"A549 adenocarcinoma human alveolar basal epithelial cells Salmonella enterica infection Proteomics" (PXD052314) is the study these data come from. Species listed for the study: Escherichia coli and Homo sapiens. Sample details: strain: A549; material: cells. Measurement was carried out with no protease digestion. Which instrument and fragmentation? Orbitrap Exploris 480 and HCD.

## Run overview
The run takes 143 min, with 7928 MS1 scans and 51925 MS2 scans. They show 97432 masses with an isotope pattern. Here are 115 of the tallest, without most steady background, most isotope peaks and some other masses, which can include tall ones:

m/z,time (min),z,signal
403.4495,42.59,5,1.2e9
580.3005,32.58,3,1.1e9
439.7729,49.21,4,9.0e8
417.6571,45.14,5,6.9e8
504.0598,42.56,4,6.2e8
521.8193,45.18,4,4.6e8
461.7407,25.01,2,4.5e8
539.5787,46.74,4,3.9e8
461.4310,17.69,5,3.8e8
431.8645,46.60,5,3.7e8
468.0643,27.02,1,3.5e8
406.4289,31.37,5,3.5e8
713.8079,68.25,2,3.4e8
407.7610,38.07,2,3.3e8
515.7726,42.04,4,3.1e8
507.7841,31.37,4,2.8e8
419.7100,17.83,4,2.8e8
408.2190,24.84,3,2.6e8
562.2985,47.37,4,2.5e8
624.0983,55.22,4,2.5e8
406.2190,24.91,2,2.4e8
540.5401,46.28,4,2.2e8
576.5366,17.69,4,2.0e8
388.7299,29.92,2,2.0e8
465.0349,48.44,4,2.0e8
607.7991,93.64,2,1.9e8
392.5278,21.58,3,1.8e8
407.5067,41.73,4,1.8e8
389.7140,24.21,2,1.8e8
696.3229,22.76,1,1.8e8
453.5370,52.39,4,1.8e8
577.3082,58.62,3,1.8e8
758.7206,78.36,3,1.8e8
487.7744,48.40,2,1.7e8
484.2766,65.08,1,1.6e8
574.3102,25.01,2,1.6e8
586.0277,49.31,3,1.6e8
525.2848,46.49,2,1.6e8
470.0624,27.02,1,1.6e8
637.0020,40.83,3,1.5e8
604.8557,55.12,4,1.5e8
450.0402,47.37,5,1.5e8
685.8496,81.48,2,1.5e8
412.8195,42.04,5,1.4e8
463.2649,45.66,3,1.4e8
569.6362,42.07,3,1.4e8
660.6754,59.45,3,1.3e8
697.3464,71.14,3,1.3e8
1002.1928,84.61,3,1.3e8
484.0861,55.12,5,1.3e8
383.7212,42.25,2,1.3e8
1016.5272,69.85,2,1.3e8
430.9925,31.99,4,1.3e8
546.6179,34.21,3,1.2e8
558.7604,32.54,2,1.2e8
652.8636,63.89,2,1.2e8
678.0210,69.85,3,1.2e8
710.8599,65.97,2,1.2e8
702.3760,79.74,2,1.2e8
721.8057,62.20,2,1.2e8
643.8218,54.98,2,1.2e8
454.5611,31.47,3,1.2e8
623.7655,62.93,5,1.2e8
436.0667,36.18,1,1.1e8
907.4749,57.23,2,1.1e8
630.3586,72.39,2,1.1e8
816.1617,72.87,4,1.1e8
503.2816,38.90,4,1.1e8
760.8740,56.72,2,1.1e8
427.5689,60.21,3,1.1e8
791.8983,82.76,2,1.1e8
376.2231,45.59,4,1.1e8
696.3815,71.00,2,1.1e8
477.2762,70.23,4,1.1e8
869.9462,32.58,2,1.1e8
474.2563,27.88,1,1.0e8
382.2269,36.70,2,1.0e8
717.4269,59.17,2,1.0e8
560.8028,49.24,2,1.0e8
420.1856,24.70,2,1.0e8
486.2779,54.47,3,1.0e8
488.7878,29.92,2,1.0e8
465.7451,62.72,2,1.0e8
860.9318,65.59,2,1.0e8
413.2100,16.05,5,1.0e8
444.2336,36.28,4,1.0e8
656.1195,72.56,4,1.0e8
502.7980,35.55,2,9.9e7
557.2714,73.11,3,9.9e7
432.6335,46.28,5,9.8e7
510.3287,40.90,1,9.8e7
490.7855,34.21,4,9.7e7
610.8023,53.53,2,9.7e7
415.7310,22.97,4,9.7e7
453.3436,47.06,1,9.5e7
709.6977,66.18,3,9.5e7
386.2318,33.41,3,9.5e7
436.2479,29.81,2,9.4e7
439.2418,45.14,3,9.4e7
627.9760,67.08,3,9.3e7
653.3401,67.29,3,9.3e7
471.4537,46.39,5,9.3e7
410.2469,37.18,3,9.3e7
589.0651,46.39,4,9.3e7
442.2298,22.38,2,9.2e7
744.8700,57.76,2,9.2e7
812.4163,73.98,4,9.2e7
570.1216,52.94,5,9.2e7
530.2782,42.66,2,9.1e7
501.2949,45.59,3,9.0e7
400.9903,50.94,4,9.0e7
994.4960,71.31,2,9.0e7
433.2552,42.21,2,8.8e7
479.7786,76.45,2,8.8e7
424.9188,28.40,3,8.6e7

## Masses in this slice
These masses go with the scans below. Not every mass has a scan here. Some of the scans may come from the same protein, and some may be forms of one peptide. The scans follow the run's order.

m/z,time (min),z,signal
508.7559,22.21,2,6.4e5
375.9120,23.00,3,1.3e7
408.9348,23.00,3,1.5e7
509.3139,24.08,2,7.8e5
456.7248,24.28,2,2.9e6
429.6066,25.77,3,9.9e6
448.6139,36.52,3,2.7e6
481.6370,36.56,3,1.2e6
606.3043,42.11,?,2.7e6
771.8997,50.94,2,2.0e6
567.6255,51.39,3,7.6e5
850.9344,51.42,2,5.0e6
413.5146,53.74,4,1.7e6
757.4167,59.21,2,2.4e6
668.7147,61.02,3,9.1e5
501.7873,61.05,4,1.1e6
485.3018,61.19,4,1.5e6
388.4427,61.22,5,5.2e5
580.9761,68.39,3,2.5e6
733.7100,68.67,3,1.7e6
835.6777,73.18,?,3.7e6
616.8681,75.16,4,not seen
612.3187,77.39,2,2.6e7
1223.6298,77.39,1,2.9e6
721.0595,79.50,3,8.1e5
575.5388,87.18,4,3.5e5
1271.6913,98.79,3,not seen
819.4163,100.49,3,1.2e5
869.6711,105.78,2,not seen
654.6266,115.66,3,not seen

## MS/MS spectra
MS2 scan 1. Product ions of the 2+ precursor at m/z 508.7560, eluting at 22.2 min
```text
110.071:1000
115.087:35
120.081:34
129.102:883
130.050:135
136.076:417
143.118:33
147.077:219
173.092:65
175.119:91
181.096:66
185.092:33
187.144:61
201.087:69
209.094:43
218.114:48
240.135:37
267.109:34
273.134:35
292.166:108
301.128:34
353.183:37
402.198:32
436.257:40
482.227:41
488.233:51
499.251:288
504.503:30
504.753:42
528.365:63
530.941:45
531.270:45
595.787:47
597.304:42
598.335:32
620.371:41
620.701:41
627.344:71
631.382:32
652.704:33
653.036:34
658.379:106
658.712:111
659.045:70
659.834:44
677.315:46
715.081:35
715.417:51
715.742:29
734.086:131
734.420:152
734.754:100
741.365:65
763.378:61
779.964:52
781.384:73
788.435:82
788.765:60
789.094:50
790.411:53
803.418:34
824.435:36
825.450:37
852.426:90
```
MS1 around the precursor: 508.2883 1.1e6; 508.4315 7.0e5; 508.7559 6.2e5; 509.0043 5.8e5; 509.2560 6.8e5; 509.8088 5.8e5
Fragment annotation:
136.076 imm. Y
499.251 y5
147.077 y1
130.050 y1-NH3
852.426 b8-H2O
781.384 b7-H2O
627.344 y6
201.087 y2-NH3
790.411 y7
218.114 y2
209.094 b2-H2O
597.304 b5-H2O
482.227 y5-NH3
353.183 internal PPSA
402.198 y4
Sequence: EPYKPPSAQ (very high, 99%)

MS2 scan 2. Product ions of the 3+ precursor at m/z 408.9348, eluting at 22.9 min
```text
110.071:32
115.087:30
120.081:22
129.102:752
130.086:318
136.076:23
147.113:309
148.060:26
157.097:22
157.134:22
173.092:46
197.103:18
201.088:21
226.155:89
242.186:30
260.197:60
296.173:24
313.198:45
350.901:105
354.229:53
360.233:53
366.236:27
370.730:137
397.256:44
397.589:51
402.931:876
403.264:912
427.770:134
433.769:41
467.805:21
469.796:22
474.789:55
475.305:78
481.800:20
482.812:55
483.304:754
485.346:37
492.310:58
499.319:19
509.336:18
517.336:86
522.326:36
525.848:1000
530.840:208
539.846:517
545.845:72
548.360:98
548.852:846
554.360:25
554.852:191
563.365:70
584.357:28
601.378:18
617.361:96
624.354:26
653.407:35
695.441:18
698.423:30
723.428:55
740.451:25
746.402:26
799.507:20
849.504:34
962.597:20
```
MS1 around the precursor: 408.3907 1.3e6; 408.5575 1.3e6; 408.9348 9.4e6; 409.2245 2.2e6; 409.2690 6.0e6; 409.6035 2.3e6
Fragment annotation:
525.848 y9-H2O 2+
403.264 parent-NH3 3+
402.931 parent-H2O 3+
483.304 b9 2+
129.102 a2
539.846 b10 2+
130.086 y1-NH3
147.113 y1
530.840 b10-H2O 2+
554.852 y10-NH3 2+
370.730 b7 2+
226.155 internal PK
563.365 y10 2+
260.197 y2
474.789 b9-NH3 2+
723.428 b7-NH3
313.198 b3
485.346 y4
242.186 y2-H2O
584.357 b6
554.360 y10-H2O 2+
740.451 b7
296.173 b3-NH3
157.097 b2
Sequence: VGRLSARPKLK (very high, 99%)

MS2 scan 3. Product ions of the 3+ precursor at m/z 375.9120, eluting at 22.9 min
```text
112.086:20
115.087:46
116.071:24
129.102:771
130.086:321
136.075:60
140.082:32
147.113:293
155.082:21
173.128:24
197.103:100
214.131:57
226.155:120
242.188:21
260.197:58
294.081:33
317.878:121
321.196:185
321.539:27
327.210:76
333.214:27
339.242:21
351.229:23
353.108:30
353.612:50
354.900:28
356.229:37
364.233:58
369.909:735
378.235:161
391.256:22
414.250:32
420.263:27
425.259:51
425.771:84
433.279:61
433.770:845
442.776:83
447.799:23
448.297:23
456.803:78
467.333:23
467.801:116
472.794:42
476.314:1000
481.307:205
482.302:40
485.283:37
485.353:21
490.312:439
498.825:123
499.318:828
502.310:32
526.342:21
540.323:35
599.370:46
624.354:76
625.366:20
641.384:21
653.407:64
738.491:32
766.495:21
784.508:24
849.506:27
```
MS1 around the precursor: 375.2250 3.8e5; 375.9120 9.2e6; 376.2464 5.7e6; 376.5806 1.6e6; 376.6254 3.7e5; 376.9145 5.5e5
Against scan 2, the neutral mass is about 99.07 Da lighter. Shared peaks include scan 2's y1 and y2. Moved by the same mass, divided by the ion's charge: scan 2's b3 to 214.131 (b2 here), b6 to 485.283 (b5 here), b7 to 641.384 (b6 here), b7 2+ to 321.196 (b6 2+ here), b9 2+ to 433.770 (b8 2+ here).
Fragment annotation:
433.770 b8 2+
129.102 y1-H2O
369.909 parent-H2O 3+
490.312 b9 2+
130.086 y1-NH3
147.113 y1
481.307 b9-H2O 2+
321.196 b6 2+
226.155 internal PK
197.103 b2-NH3
456.803 y8 2+
327.210 b3
624.354 b6-NH3
260.197 y2
214.131 b2
425.259 b8-NH3 2+
485.283 b5
414.250 b4
849.506 b8-NH3
467.333 y4-H2O
447.799 y8-H2O 2+
391.256 y7-H2O 2+
526.342 y9-NH3 2+
242.188 y2-H2O
339.242 internal PKL
641.384 b6
112.086 imm. R-NH3
Sequence: GRLSARPKLK (very high, 99%)

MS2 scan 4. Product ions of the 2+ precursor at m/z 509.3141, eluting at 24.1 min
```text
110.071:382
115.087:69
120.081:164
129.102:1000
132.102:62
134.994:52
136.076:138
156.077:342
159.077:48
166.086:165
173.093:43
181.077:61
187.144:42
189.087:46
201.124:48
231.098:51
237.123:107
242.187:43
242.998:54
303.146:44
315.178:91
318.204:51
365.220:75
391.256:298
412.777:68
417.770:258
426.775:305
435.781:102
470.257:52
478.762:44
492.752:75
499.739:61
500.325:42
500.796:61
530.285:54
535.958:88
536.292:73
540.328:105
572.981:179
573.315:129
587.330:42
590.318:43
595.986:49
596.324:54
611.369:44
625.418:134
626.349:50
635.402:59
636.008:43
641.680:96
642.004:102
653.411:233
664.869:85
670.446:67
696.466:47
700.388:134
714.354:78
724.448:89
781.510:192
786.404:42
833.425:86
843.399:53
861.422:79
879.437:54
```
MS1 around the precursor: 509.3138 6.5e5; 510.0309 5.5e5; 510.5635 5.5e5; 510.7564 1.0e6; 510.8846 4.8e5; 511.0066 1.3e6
Fragment annotation:
426.775 b8 2+
391.256 b7 2+
417.770 b8-H2O 2+
653.411 b6
781.510 b7
166.086 y1
120.081 imm. F
625.418 a6
237.123 y2
540.328 b5
315.178 b3
365.220 y3
500.796 parent-NH3 2+
635.402 b6-H2O
318.204 b6-H2O 2+
159.077 b2
Sequence: SARPKLKAF (very high, 99%)

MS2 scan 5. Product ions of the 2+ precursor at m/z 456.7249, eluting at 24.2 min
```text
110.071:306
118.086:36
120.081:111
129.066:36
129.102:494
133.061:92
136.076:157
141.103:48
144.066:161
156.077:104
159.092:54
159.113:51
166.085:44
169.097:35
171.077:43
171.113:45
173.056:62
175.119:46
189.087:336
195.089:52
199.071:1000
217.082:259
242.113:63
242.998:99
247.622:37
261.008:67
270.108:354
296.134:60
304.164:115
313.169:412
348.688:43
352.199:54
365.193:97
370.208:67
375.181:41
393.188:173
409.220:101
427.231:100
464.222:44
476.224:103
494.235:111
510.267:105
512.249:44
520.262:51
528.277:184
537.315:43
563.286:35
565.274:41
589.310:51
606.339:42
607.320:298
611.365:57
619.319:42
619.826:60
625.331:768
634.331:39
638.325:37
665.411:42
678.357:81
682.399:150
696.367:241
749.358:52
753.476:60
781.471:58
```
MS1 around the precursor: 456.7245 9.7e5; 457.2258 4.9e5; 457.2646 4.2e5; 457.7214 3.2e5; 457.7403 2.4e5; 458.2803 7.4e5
Fragment annotation:
199.071 b2-H2O
625.331 y6
313.169 y6 2+
270.108 b3-H2O
189.087 a2
110.071 imm. H
607.320 y6-H2O
217.082 b2
696.367 y7
528.277 y5
393.188 internal PTGH
304.164 y6-H2O 2+
494.235 internal PTGHT
510.267 y5-H2O
409.220 y4-H2O
427.231 y4
678.357 y7-H2O
370.208 y3
296.134 internal TGH
352.199 y3-H2O
195.089 internal GH
141.103 internal AP-CO
348.688 y7 2+
169.097 internal AP
Sequence: DTAPTGHTL (very high, 99%)

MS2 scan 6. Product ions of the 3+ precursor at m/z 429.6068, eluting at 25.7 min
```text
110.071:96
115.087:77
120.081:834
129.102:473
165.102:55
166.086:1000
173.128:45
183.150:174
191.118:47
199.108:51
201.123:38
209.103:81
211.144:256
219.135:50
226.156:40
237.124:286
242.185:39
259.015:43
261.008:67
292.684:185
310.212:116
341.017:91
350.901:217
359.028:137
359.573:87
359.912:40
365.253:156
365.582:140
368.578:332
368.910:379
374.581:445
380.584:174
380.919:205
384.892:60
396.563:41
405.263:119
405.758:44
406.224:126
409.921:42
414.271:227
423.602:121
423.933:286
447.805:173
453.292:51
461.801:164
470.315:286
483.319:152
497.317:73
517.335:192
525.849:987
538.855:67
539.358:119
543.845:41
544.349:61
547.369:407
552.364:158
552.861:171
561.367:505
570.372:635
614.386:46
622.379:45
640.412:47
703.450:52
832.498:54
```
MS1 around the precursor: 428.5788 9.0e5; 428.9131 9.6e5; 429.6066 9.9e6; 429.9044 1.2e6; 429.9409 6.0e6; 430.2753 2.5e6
Relative to scan 4, this peptide measures about 269.18 Da heavier. The peaks in common include that scan's y1 and y2. Moved by the same mass, divided by the ion's charge: scan 4's b7 2+ to 525.849 (b9 2+ here), b8 2+ to 561.367 (b10 2+ here).
Fragment annotation:
166.086 y1
525.849 b9 2+
120.081 imm. F
561.367 b10 2+
237.124 y2
423.933 parent-NH3 3+
517.335 b9-NH3 2+
292.684 b5 2+
552.861 b10-H2O 2+ 13C
461.801 b8 2+
552.364 b10-H2O 2+
423.602 parent-H2O 3+
405.263 b7 2+
703.450 y6
453.292 b8-NH3 2+
173.128 internal LS-CO
226.156 internal PK
242.185 internal KL
201.123 internal LS
Sequence: RLSARPKLKAF (very high, 99%)

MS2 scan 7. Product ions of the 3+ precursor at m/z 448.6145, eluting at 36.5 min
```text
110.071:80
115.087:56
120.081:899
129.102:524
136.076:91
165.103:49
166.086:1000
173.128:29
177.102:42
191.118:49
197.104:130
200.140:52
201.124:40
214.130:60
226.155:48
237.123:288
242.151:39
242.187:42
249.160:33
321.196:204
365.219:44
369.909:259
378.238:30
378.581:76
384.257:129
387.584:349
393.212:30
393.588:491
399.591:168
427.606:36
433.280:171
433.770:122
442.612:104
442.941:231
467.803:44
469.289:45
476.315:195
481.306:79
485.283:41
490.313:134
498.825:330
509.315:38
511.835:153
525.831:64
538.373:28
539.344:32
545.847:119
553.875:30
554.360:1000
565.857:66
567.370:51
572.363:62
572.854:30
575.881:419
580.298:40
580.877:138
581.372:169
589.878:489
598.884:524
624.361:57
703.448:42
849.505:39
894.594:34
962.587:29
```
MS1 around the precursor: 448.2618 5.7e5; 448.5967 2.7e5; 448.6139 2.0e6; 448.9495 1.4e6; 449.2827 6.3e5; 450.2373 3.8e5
Against scan 6, this peptide measures about 57.02 Da heavier. The peaks in common include scan 6's y1, y2 and y6. Moved by the same mass, divided by the ion's charge: that scan's b5 2+ to 321.196 (b6 2+ here), b7 2+ to 433.770 (b8 2+ here), b8 2+ to 490.313 (b9 2+ here), b9 2+ to 554.360 (b10 2+ here), b10 2+ to 589.878 (b11 2+ here).
Fragment annotation:
166.086 y1
554.360 b10 2+
120.081 imm. F
589.878 b11 2+
237.123 y2
442.941 parent-NH3 3+
321.196 b6 2+
580.877 b11-H2O 2+
490.313 b9 2+
197.104 b2-NH3
433.770 b8 2+
545.847 b10-NH3 2+
442.612 parent-H2O 3+
481.306 b9-H2O 2+
565.857 y10 2+
214.130 b2
624.361 b6-NH3
200.140 internal KA
226.155 internal PK
365.219 y3
242.187 internal KL
703.448 y6
485.283 b5
201.124 internal LS
849.505 b8-NH3
509.315 y9 2+
962.587 b9-NH3
173.128 internal LS-CO
538.373 internal PKLKA
Sequence: GRLSARPKLKAF (very high, 99%)

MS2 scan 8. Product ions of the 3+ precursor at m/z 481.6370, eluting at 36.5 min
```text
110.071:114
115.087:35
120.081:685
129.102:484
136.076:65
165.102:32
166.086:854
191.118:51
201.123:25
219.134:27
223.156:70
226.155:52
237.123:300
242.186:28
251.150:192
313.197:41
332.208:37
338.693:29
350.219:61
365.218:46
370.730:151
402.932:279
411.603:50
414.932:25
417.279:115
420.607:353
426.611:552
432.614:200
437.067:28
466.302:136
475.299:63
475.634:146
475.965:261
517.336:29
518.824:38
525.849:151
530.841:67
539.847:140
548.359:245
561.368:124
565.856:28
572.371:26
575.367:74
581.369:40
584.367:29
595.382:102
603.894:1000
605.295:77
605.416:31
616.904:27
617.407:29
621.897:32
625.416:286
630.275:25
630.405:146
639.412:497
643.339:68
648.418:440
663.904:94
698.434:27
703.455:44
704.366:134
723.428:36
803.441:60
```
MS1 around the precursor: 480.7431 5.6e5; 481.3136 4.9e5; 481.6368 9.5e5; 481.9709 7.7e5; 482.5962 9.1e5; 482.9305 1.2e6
Against scan 7, the neutral mass is about 99.07 Da heavier. Shared peaks include that scan's y1, y2, y3, y6 and y10 2+. Shifted by that mass, divided by the ion's charge: scan 7's b2 to 313.197 (b3 here), b6 2+ to 370.730 (b7 2+ here), b9 2+ to 539.847 (b10 2+ here), b10 2+ to 603.894 (b11 2+ here), b11 2+ to 639.412 (b12 2+ here).
Fragment annotation:
603.894 b11 2+
166.086 y1
120.081 imm. F
639.412 b12 2+
129.102 a2
237.123 y2
475.965 parent-NH3 3+
370.730 b7 2+
475.634 parent-H2O 3+
630.405 b12-H2O 2+
539.847 b10 2+
595.382 b11-NH3 2+
663.904 y12-NH3 2+
530.841 b10-H2O 2+
226.155 internal PK
365.218 y3
703.455 y6
313.197 b3
723.428 b7-NH3
242.186 internal KL
565.856 y10 2+
201.123 internal LS
Sequence: VGRLSARPKLKAF (high, 90%)

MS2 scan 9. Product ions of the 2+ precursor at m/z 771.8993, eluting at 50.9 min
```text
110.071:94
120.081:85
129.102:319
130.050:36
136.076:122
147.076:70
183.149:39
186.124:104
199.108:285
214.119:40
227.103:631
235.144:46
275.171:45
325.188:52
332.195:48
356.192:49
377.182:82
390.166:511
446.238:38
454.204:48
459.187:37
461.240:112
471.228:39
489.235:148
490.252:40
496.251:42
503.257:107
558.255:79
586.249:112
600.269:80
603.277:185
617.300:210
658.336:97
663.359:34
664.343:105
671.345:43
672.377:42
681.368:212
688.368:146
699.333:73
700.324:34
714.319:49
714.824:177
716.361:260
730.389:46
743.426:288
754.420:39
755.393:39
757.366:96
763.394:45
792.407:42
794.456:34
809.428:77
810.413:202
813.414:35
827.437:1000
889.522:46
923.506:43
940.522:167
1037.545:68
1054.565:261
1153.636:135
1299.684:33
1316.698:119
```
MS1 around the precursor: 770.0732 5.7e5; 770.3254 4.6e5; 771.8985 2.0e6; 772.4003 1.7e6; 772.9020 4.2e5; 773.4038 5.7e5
Fragment annotation:
827.437 y8
227.103 b2
390.166 b3
199.108 a2
1054.565 y10
716.361 b6
617.300 y6
810.413 y8-NH3
603.277 b5
940.522 y9
489.235 b4
688.368 a6
1153.636 y11
136.076 imm. Y
1316.698 y12
461.240 a4
586.249 b5-NH3
503.257 y5
186.124 internal GK
377.182 internal YVN
600.269 y6-NH3
699.333 b6-NH3
147.076 y1
1037.545 y10-NH3
325.188 internal NLP
332.195 y3
730.389 y7
275.171 y2
763.394 parent-NH3 2+
496.251 internal PINGN
214.119 internal VN
471.228 b4-H2O
446.238 y4
130.050 y1-NH3
813.414 b7
Sequence: PEYVNLPINGNGKQ (very high, 99%)

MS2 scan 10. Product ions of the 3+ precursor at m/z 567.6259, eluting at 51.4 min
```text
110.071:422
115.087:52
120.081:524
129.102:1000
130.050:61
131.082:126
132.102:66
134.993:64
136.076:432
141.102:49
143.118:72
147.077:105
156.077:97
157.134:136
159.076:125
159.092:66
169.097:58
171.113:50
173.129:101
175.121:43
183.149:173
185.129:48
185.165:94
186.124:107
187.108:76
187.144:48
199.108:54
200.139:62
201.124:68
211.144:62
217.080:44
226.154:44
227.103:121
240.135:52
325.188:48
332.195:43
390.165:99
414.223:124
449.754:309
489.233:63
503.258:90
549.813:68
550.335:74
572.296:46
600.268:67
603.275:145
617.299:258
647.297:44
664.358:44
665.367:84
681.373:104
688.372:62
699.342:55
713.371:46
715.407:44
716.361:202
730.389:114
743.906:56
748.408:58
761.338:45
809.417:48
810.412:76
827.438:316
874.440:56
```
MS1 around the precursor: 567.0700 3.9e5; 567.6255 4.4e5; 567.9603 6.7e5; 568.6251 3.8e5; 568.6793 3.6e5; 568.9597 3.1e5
Compared with scan 9, this peptide measures about 158.07 Da heavier. Recurring here: that scan's y1, y3, y5, y6, y7 and y8. Shifted by that mass: scan 9's b4 to 647.297 (b6 here), b5 to 761.338 (b7 here), b6 to 874.440 (b8 here).
Fragment annotation:
136.076 imm. Y
827.438 y8
617.299 y6
716.361 internal PEYVNL
603.275 internal PEYVN
131.082 a2
159.076 b2
414.223 y8 2+
730.389 y7
147.077 y1
390.165 internal PEY
503.258 y5
810.412 y8-NH3
600.268 y6-NH3
489.233 internal PEYV
130.050 y1-NH3
874.440 b8
325.188 internal NLP
713.371 y7-NH3
761.338 b7
647.297 b6
332.195 y3
Sequence: ASPEYVNLPINGNGKQ (very high, 99%)

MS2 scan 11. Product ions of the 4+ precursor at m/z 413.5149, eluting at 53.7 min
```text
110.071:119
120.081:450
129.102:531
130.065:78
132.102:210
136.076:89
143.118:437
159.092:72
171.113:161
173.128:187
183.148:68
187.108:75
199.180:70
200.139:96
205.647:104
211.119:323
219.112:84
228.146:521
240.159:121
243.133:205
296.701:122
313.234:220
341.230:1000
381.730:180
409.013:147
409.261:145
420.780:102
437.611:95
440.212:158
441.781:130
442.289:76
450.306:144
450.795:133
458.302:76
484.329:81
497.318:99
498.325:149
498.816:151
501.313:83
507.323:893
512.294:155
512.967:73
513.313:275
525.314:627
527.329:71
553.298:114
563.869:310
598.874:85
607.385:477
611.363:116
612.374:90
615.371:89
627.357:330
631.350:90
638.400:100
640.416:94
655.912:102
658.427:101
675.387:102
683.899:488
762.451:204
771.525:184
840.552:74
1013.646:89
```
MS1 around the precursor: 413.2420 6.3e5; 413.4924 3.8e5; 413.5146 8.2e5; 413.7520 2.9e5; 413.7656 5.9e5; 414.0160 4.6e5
Fragment annotation:
341.230 b3
507.323 y8 2+
525.314 b5
228.146 b2
607.385 y10 2+
211.119 b2-NH3
563.869 y9 2+
313.234 a3
132.102 y1
243.133 y2-H2O
498.816 y8-NH3 2+
498.325 y8-H2O 2+
409.013 parent-H2O 4+
409.261 parent-NH3 4+
450.306 y7 2+
655.912 y11 2+
658.427 y5
638.400 b6
497.318 b9 2+
437.611 y11 3+
640.416 y5-H2O
1013.646 y8
598.874 y10-NH3 2+
527.329 internal RKLE
Sequence: ARLPSLNKLRKLEL (very high, 99%)

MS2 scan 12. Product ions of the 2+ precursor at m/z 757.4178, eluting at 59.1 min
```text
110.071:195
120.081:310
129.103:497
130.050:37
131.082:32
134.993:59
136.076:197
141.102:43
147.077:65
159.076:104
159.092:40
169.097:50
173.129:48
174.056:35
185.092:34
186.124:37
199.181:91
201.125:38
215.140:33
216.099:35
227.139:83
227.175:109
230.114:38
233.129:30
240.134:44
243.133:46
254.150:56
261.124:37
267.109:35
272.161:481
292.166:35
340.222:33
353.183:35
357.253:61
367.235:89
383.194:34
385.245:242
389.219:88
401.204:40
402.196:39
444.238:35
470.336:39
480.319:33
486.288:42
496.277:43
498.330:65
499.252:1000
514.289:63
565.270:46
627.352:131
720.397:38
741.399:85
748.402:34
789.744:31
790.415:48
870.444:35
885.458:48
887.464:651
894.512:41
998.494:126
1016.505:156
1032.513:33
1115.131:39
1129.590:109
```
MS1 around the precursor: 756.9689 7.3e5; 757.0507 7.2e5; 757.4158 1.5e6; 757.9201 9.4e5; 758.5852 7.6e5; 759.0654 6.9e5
Compared with scan 1, this peptide measures about 497.32 Da heavier. Shared peaks include scan 1's y1, y4, y5, y6 and y7.
Fragment annotation:
499.252 y5
887.464 y8
272.161 b3
385.245 b4
136.076 imm. Y
1016.505 y9
627.352 y6
998.494 y9-H2O
227.175 internal LL
1129.590 y10
159.076 b2
199.181 internal LL-CO
367.235 b4-H2O
389.219 internal PYK
147.077 y1
498.330 b5
357.253 a4
254.150 b3-H2O
790.415 y7
243.133 internal LE
470.336 a5
402.196 y4
261.124 internal PY
130.050 y1-NH3
353.183 internal PPSA
870.444 y8-NH3
444.238 y8 2+
292.166 internal YK
185.092 internal PS
480.319 b5-H2O
215.140 internal LE-CO
131.082 a2
233.129 internal PY-CO
Sequence: SALLLEPYKPPSAQ (very high, 99%)

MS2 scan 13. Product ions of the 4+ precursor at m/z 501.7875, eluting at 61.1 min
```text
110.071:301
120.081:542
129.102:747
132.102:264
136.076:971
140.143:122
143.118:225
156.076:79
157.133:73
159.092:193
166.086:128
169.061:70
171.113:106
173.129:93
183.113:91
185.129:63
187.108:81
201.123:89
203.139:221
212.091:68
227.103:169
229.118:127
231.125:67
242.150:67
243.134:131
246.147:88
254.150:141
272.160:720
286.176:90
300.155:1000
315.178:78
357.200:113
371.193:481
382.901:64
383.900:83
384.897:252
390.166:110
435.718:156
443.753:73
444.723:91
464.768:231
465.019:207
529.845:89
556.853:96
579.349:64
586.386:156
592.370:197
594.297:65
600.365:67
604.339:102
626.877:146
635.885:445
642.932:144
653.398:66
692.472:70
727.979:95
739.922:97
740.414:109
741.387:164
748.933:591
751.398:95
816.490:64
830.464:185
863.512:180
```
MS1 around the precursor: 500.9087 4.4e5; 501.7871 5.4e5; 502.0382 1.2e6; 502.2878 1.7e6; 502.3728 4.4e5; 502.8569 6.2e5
Fragment annotation:
136.076 imm. Y
272.160 internal LAS
748.933 b14 2+
120.081 imm. F
635.885 b12 2+
132.102 y1
592.370 b11 2+
830.464 b15 2+
626.877 b12-H2O 2+
254.150 internal LAS-H2O
229.118 y2-NH3
390.166 internal PEY
740.414 b14-NH3 2+
739.922 b14-H2O 2+
556.853 b10 2+
246.147 y2
315.178 b3
Sequence: SARPKLKAFLASPEYVNL (very high, 99%)

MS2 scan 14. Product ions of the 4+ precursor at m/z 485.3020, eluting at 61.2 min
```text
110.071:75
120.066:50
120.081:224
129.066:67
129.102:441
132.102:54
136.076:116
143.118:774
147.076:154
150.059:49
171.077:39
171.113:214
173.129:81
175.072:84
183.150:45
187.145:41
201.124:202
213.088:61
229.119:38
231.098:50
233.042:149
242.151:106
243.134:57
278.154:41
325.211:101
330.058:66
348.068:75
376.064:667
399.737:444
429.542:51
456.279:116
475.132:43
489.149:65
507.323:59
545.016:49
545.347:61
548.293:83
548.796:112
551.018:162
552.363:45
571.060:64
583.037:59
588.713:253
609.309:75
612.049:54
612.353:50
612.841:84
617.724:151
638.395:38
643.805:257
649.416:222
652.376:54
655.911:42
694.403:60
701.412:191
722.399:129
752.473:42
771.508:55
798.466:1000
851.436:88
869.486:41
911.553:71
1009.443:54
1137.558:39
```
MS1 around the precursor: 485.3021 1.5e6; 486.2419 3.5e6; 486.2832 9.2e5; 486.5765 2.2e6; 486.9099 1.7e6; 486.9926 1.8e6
Against scan 11, the neutral mass is about 287.15 Da heavier. Recurring here: that scan's y1, y8 2+ and y11 2+.
Fragment annotation:
588.713 y15 3+
551.018 y14 3+
147.076 a2
617.724 y16 3+
175.072 b2
507.323 y8 2+
243.134 y2-H2O
771.508 y6
132.102 y1
655.911 y11 2+
Sequence: SSLARLPSLNKLRKLEL (high, 90%)

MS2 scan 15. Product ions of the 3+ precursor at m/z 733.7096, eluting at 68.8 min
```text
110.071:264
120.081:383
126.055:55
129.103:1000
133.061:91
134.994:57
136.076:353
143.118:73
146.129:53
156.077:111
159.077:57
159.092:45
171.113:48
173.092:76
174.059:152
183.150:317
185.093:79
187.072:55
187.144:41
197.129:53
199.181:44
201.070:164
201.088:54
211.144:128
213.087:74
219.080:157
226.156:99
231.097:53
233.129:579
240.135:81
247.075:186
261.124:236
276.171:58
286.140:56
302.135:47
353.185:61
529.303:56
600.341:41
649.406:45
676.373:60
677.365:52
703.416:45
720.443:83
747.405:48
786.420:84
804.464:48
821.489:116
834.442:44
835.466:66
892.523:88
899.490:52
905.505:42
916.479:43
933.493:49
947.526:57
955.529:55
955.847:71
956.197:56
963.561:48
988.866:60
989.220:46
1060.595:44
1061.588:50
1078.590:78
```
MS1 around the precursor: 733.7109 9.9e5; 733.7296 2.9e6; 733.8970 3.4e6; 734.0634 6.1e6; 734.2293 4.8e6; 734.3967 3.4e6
Fragment annotation: no assignments
Sequence: no peptide assigned

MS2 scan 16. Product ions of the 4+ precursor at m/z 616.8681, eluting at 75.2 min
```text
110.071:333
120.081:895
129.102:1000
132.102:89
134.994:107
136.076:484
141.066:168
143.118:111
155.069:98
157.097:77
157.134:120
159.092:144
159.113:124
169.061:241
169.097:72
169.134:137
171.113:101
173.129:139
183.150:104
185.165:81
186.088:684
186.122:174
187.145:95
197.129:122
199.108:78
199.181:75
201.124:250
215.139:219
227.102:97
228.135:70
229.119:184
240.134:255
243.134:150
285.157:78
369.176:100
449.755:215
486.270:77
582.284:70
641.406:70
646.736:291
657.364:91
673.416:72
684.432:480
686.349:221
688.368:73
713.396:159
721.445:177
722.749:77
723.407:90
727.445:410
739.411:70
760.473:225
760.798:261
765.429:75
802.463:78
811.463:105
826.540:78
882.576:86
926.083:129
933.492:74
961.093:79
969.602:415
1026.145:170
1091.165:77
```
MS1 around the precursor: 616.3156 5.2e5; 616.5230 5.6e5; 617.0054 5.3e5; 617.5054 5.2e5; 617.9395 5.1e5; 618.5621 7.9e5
Fragment annotation:
186.088 b2
684.432 y18 3+
969.602 y17 2+
727.445 y19 3+
646.736 y17 3+
169.061 b2-NH3
760.473 y20 3+
1026.145 y18 2+
243.134 y2-H2O
926.083 y16 2+
132.102 y1
882.576 y15 2+
961.093 y17-NH3 2+
285.157 b3
641.406 y5-NH3
Sequence: ANVELSSLARLPSLNKLRKLEL (high, 90%)

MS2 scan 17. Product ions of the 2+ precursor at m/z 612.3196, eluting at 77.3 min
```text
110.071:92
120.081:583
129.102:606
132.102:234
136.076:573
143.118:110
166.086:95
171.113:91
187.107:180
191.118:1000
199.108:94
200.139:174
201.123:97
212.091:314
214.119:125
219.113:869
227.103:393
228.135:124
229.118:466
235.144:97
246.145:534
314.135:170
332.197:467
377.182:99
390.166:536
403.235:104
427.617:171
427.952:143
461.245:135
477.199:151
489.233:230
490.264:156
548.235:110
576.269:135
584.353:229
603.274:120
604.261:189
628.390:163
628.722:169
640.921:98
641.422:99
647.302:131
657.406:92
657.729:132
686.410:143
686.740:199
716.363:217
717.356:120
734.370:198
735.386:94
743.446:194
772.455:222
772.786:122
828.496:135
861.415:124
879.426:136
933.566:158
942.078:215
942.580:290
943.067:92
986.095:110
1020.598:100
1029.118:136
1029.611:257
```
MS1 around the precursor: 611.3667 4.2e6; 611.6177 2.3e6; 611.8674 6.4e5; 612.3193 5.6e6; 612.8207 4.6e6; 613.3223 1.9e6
Fragment annotation:
191.118 a2
219.113 b2
120.081 imm. F
136.076 imm. Y
390.166 internal PEY
246.145 y2
332.197 b3
229.118 y2-NH3
227.103 internal PE
132.102 y1
489.233 internal PEYV
716.363 b7
734.370 y6
314.135 internal SPE
490.264 b5
477.199 internal SPEY
879.426 b8
214.119 internal VN
228.135 y2-H2O
861.415 b8-H2O
603.274 internal PEYVN
403.235 b4
377.182 internal YVN
199.108 internal PE-CO
Sequence: AFLASPEYVNL (very high, 99%)

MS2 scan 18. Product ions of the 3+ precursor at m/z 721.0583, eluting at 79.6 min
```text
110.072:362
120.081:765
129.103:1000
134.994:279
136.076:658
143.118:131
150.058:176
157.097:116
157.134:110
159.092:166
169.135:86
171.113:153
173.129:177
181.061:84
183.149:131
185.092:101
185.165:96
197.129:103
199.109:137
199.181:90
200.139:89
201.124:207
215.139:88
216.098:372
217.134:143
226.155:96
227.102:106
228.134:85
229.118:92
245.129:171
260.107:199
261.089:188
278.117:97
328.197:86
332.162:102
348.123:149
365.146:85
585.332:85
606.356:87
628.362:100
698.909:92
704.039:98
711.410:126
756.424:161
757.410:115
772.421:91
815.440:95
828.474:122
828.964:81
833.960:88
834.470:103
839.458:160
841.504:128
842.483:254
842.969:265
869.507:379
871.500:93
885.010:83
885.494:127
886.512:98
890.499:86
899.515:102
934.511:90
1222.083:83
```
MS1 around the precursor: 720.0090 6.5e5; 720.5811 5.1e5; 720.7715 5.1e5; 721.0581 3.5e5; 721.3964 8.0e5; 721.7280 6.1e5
Fragment annotation:
120.081 imm. F
869.507 b8
842.483 b15 2+
260.107 y2-H2O
261.089 y2-NH3
150.058 y1
756.424 b7
171.113 b2
348.123 y3-NH3
143.118 a2
841.504 a8
711.410 b13-H2O 2+
834.470 b15-NH3 2+ 13C
332.162 internal SPF
628.362 b6
278.117 y2
200.139 a3
833.960 b15-NH3 2+
890.499 b16-NH3 2+
365.146 y3
228.134 b3
Sequence: GLGRLMQIKNQISPFISQM (very high, 99%)

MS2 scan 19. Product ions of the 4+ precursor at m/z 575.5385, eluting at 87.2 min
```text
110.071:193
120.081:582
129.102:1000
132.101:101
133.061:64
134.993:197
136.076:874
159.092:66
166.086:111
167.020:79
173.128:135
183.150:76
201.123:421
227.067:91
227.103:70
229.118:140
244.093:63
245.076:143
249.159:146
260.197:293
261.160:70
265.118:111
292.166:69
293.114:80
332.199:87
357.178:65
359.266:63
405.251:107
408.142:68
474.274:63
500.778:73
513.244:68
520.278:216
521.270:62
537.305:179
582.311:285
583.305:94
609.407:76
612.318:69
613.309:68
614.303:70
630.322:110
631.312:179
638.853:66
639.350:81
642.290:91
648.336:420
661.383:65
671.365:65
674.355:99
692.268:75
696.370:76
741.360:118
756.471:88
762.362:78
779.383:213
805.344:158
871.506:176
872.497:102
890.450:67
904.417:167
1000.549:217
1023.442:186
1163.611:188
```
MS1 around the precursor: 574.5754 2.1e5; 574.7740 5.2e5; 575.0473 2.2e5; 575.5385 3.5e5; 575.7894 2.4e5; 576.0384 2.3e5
Fragment annotation:
136.076 imm. Y
120.081 imm. F
201.123 internal LD-CO
648.336 b5
260.197 y2
582.311 y9 2+
1000.549 y8
520.278 b4
779.383 b6
110.071 imm. H
1163.611 y9
1023.442 b8
631.312 b5-NH3
871.506 y7
245.076 internal ED
229.118 internal LD
265.118 internal YE-CO
630.322 b5-H2O
405.251 b3
132.101 y1
227.067 internal ED-H2O
756.471 y6
639.350 y10 2+ 13C
293.114 internal YE
696.370 y11 2+
609.407 y5
500.778 y8 2+
292.166 b2
513.244 internal DFHI
408.142 internal YED
638.853 y10 2+
357.178 internal LDQ
244.093 internal DQ
359.266 y3
Sequence: KYLDQMEDLYEDFHIVKL (very high, 99%)

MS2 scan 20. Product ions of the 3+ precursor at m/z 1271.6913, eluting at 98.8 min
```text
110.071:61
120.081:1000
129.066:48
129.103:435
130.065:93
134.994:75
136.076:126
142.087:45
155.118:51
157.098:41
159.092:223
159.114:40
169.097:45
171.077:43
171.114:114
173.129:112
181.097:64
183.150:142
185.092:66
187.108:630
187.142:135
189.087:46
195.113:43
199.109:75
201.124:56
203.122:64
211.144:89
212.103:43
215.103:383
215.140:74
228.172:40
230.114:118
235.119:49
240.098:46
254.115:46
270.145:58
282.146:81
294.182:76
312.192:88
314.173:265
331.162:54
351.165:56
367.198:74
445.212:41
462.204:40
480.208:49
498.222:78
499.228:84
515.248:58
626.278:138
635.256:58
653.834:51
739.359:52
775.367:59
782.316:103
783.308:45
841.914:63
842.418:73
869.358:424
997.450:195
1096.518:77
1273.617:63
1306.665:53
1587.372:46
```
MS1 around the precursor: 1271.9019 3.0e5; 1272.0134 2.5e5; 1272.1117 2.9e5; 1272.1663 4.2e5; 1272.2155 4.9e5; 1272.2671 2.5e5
Fragment annotation: no assignments
Sequence: no confident match

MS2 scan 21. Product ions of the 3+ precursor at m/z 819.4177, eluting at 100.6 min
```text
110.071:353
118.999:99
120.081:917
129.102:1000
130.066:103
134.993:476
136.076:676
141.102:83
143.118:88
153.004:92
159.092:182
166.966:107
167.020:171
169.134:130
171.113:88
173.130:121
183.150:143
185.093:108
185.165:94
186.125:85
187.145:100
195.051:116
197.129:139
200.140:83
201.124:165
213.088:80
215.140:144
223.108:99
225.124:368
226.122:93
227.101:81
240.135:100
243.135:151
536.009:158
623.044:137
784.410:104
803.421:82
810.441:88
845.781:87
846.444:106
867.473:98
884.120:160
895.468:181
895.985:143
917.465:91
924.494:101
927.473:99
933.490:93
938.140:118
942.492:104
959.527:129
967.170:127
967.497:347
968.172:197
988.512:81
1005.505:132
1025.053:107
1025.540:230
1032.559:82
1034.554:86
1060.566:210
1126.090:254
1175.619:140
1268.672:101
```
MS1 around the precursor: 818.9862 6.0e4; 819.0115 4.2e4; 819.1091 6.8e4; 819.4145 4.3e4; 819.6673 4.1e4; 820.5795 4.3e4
Fragment annotation:
120.081 imm. F
136.076 imm. Y
895.468 b7
201.124 y2-H2O
215.140 b2
197.129 b2-H2O
187.145 a2
867.473 a7
Sequence: TIFYVDRLGYYPYIDSITGVT (very low, 25%)

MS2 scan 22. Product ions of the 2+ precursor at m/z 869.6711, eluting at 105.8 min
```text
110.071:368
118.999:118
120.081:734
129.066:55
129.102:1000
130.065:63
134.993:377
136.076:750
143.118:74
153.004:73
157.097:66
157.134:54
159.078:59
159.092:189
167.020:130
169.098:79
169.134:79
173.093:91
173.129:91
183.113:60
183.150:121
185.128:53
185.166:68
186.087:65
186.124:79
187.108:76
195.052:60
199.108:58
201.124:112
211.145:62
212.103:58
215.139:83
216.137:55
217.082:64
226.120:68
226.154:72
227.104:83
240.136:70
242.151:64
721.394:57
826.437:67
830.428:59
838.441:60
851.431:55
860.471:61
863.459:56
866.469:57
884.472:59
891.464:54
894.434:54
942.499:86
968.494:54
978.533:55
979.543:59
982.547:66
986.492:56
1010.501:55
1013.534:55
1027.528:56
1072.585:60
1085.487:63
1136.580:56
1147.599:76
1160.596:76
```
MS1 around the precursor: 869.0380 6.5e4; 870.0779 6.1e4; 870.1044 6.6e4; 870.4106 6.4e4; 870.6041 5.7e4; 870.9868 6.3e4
Fragment annotation: no assignments
Sequence: none found

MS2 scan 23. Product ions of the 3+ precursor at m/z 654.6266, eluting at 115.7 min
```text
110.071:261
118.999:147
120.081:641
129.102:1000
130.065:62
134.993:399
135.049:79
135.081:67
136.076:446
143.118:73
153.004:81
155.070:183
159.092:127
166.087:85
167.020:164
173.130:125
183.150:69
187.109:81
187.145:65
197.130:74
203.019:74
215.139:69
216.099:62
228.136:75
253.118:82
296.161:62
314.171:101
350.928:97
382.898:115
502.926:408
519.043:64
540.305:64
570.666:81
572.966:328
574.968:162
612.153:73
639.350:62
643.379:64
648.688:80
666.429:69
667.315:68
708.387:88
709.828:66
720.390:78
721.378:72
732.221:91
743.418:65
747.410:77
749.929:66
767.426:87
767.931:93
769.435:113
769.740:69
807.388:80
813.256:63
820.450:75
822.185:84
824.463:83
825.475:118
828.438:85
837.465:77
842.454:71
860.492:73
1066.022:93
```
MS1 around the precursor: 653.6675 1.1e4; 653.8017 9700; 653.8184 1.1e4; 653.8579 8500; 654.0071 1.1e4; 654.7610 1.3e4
Fragment annotation: no assignments
Sequence: unassigned

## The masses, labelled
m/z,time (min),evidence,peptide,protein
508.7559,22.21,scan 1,EPYKPPSAQ,GET3
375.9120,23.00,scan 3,GRLSARPKLK,GSTP1
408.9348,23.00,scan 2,VGRLSARPKLK,GSTP1
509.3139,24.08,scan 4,SARPKLKAF,GSTP1
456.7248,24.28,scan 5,DTAPTGHTL,GET3
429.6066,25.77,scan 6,RLSARPKLKAF,GSTP1
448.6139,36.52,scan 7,GRLSARPKLKAF,GSTP1
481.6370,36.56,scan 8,VGRLSARPKLKAF,GSTP1
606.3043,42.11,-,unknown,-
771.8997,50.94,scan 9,PEYVNLPINGNGKQ,GSTP1
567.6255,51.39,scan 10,ASPEYVNLPINGNGKQ,GSTP1
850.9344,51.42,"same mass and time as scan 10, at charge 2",ASPEYVNLPINGNGKQ,GSTP1
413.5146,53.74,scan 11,ARLPSLNKLRKLEL,ANP32E
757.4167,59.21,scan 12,SALLLEPYKPPSAQ,GET3
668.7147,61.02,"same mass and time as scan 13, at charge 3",SARPKLKAFLASPEYVNL,GSTP1
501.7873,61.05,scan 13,SARPKLKAFLASPEYVNL,GSTP1
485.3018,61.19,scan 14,SSLARLPSLNKLRKLEL,ANP32E
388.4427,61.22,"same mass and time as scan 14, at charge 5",SSLARLPSLNKLRKLEL,ANP32E
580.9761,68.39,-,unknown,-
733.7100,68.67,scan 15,unknown,-
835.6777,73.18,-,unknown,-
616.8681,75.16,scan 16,ANVELSSLARLPSLNKLRKLEL,ANP32E
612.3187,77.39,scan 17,AFLASPEYVNL,GSTP1
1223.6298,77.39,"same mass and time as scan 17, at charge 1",AFLASPEYVNL,GSTP1
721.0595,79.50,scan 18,GLGRLMQIKNQISPFISQM,GET3
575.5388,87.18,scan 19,KYLDQMEDLYEDFHIVKL,GET3
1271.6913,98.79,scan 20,unknown,-
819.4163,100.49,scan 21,TIFYVDRLGYYPYIDSITGVT (only a guess),-
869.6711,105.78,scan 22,unknown,-
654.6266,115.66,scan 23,unknown,-

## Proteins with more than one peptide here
- Scans 1, 5, 12, 18 and 19: 5 peptides of ATPase GET3 (GET3, O43681). These scans cover residues 166-174, 186-204, 301-318 and 335-348 of its 348 residues.
- Scans 2, 3, 4, 6, 7, 8, 9, 10, 13 and 17: 10 peptides of Glutathione S-transferase P (GSTP1, P09211). These scans cover residues 181-210 of its 210 residues.
- Scans 11, 14 and 16: 3 peptides of Acidic leucine-rich nuclear phosphoprotein 32 family member E (ANP32E, Q9BTT0). These scans cover residues 50-71 of its 268 residues.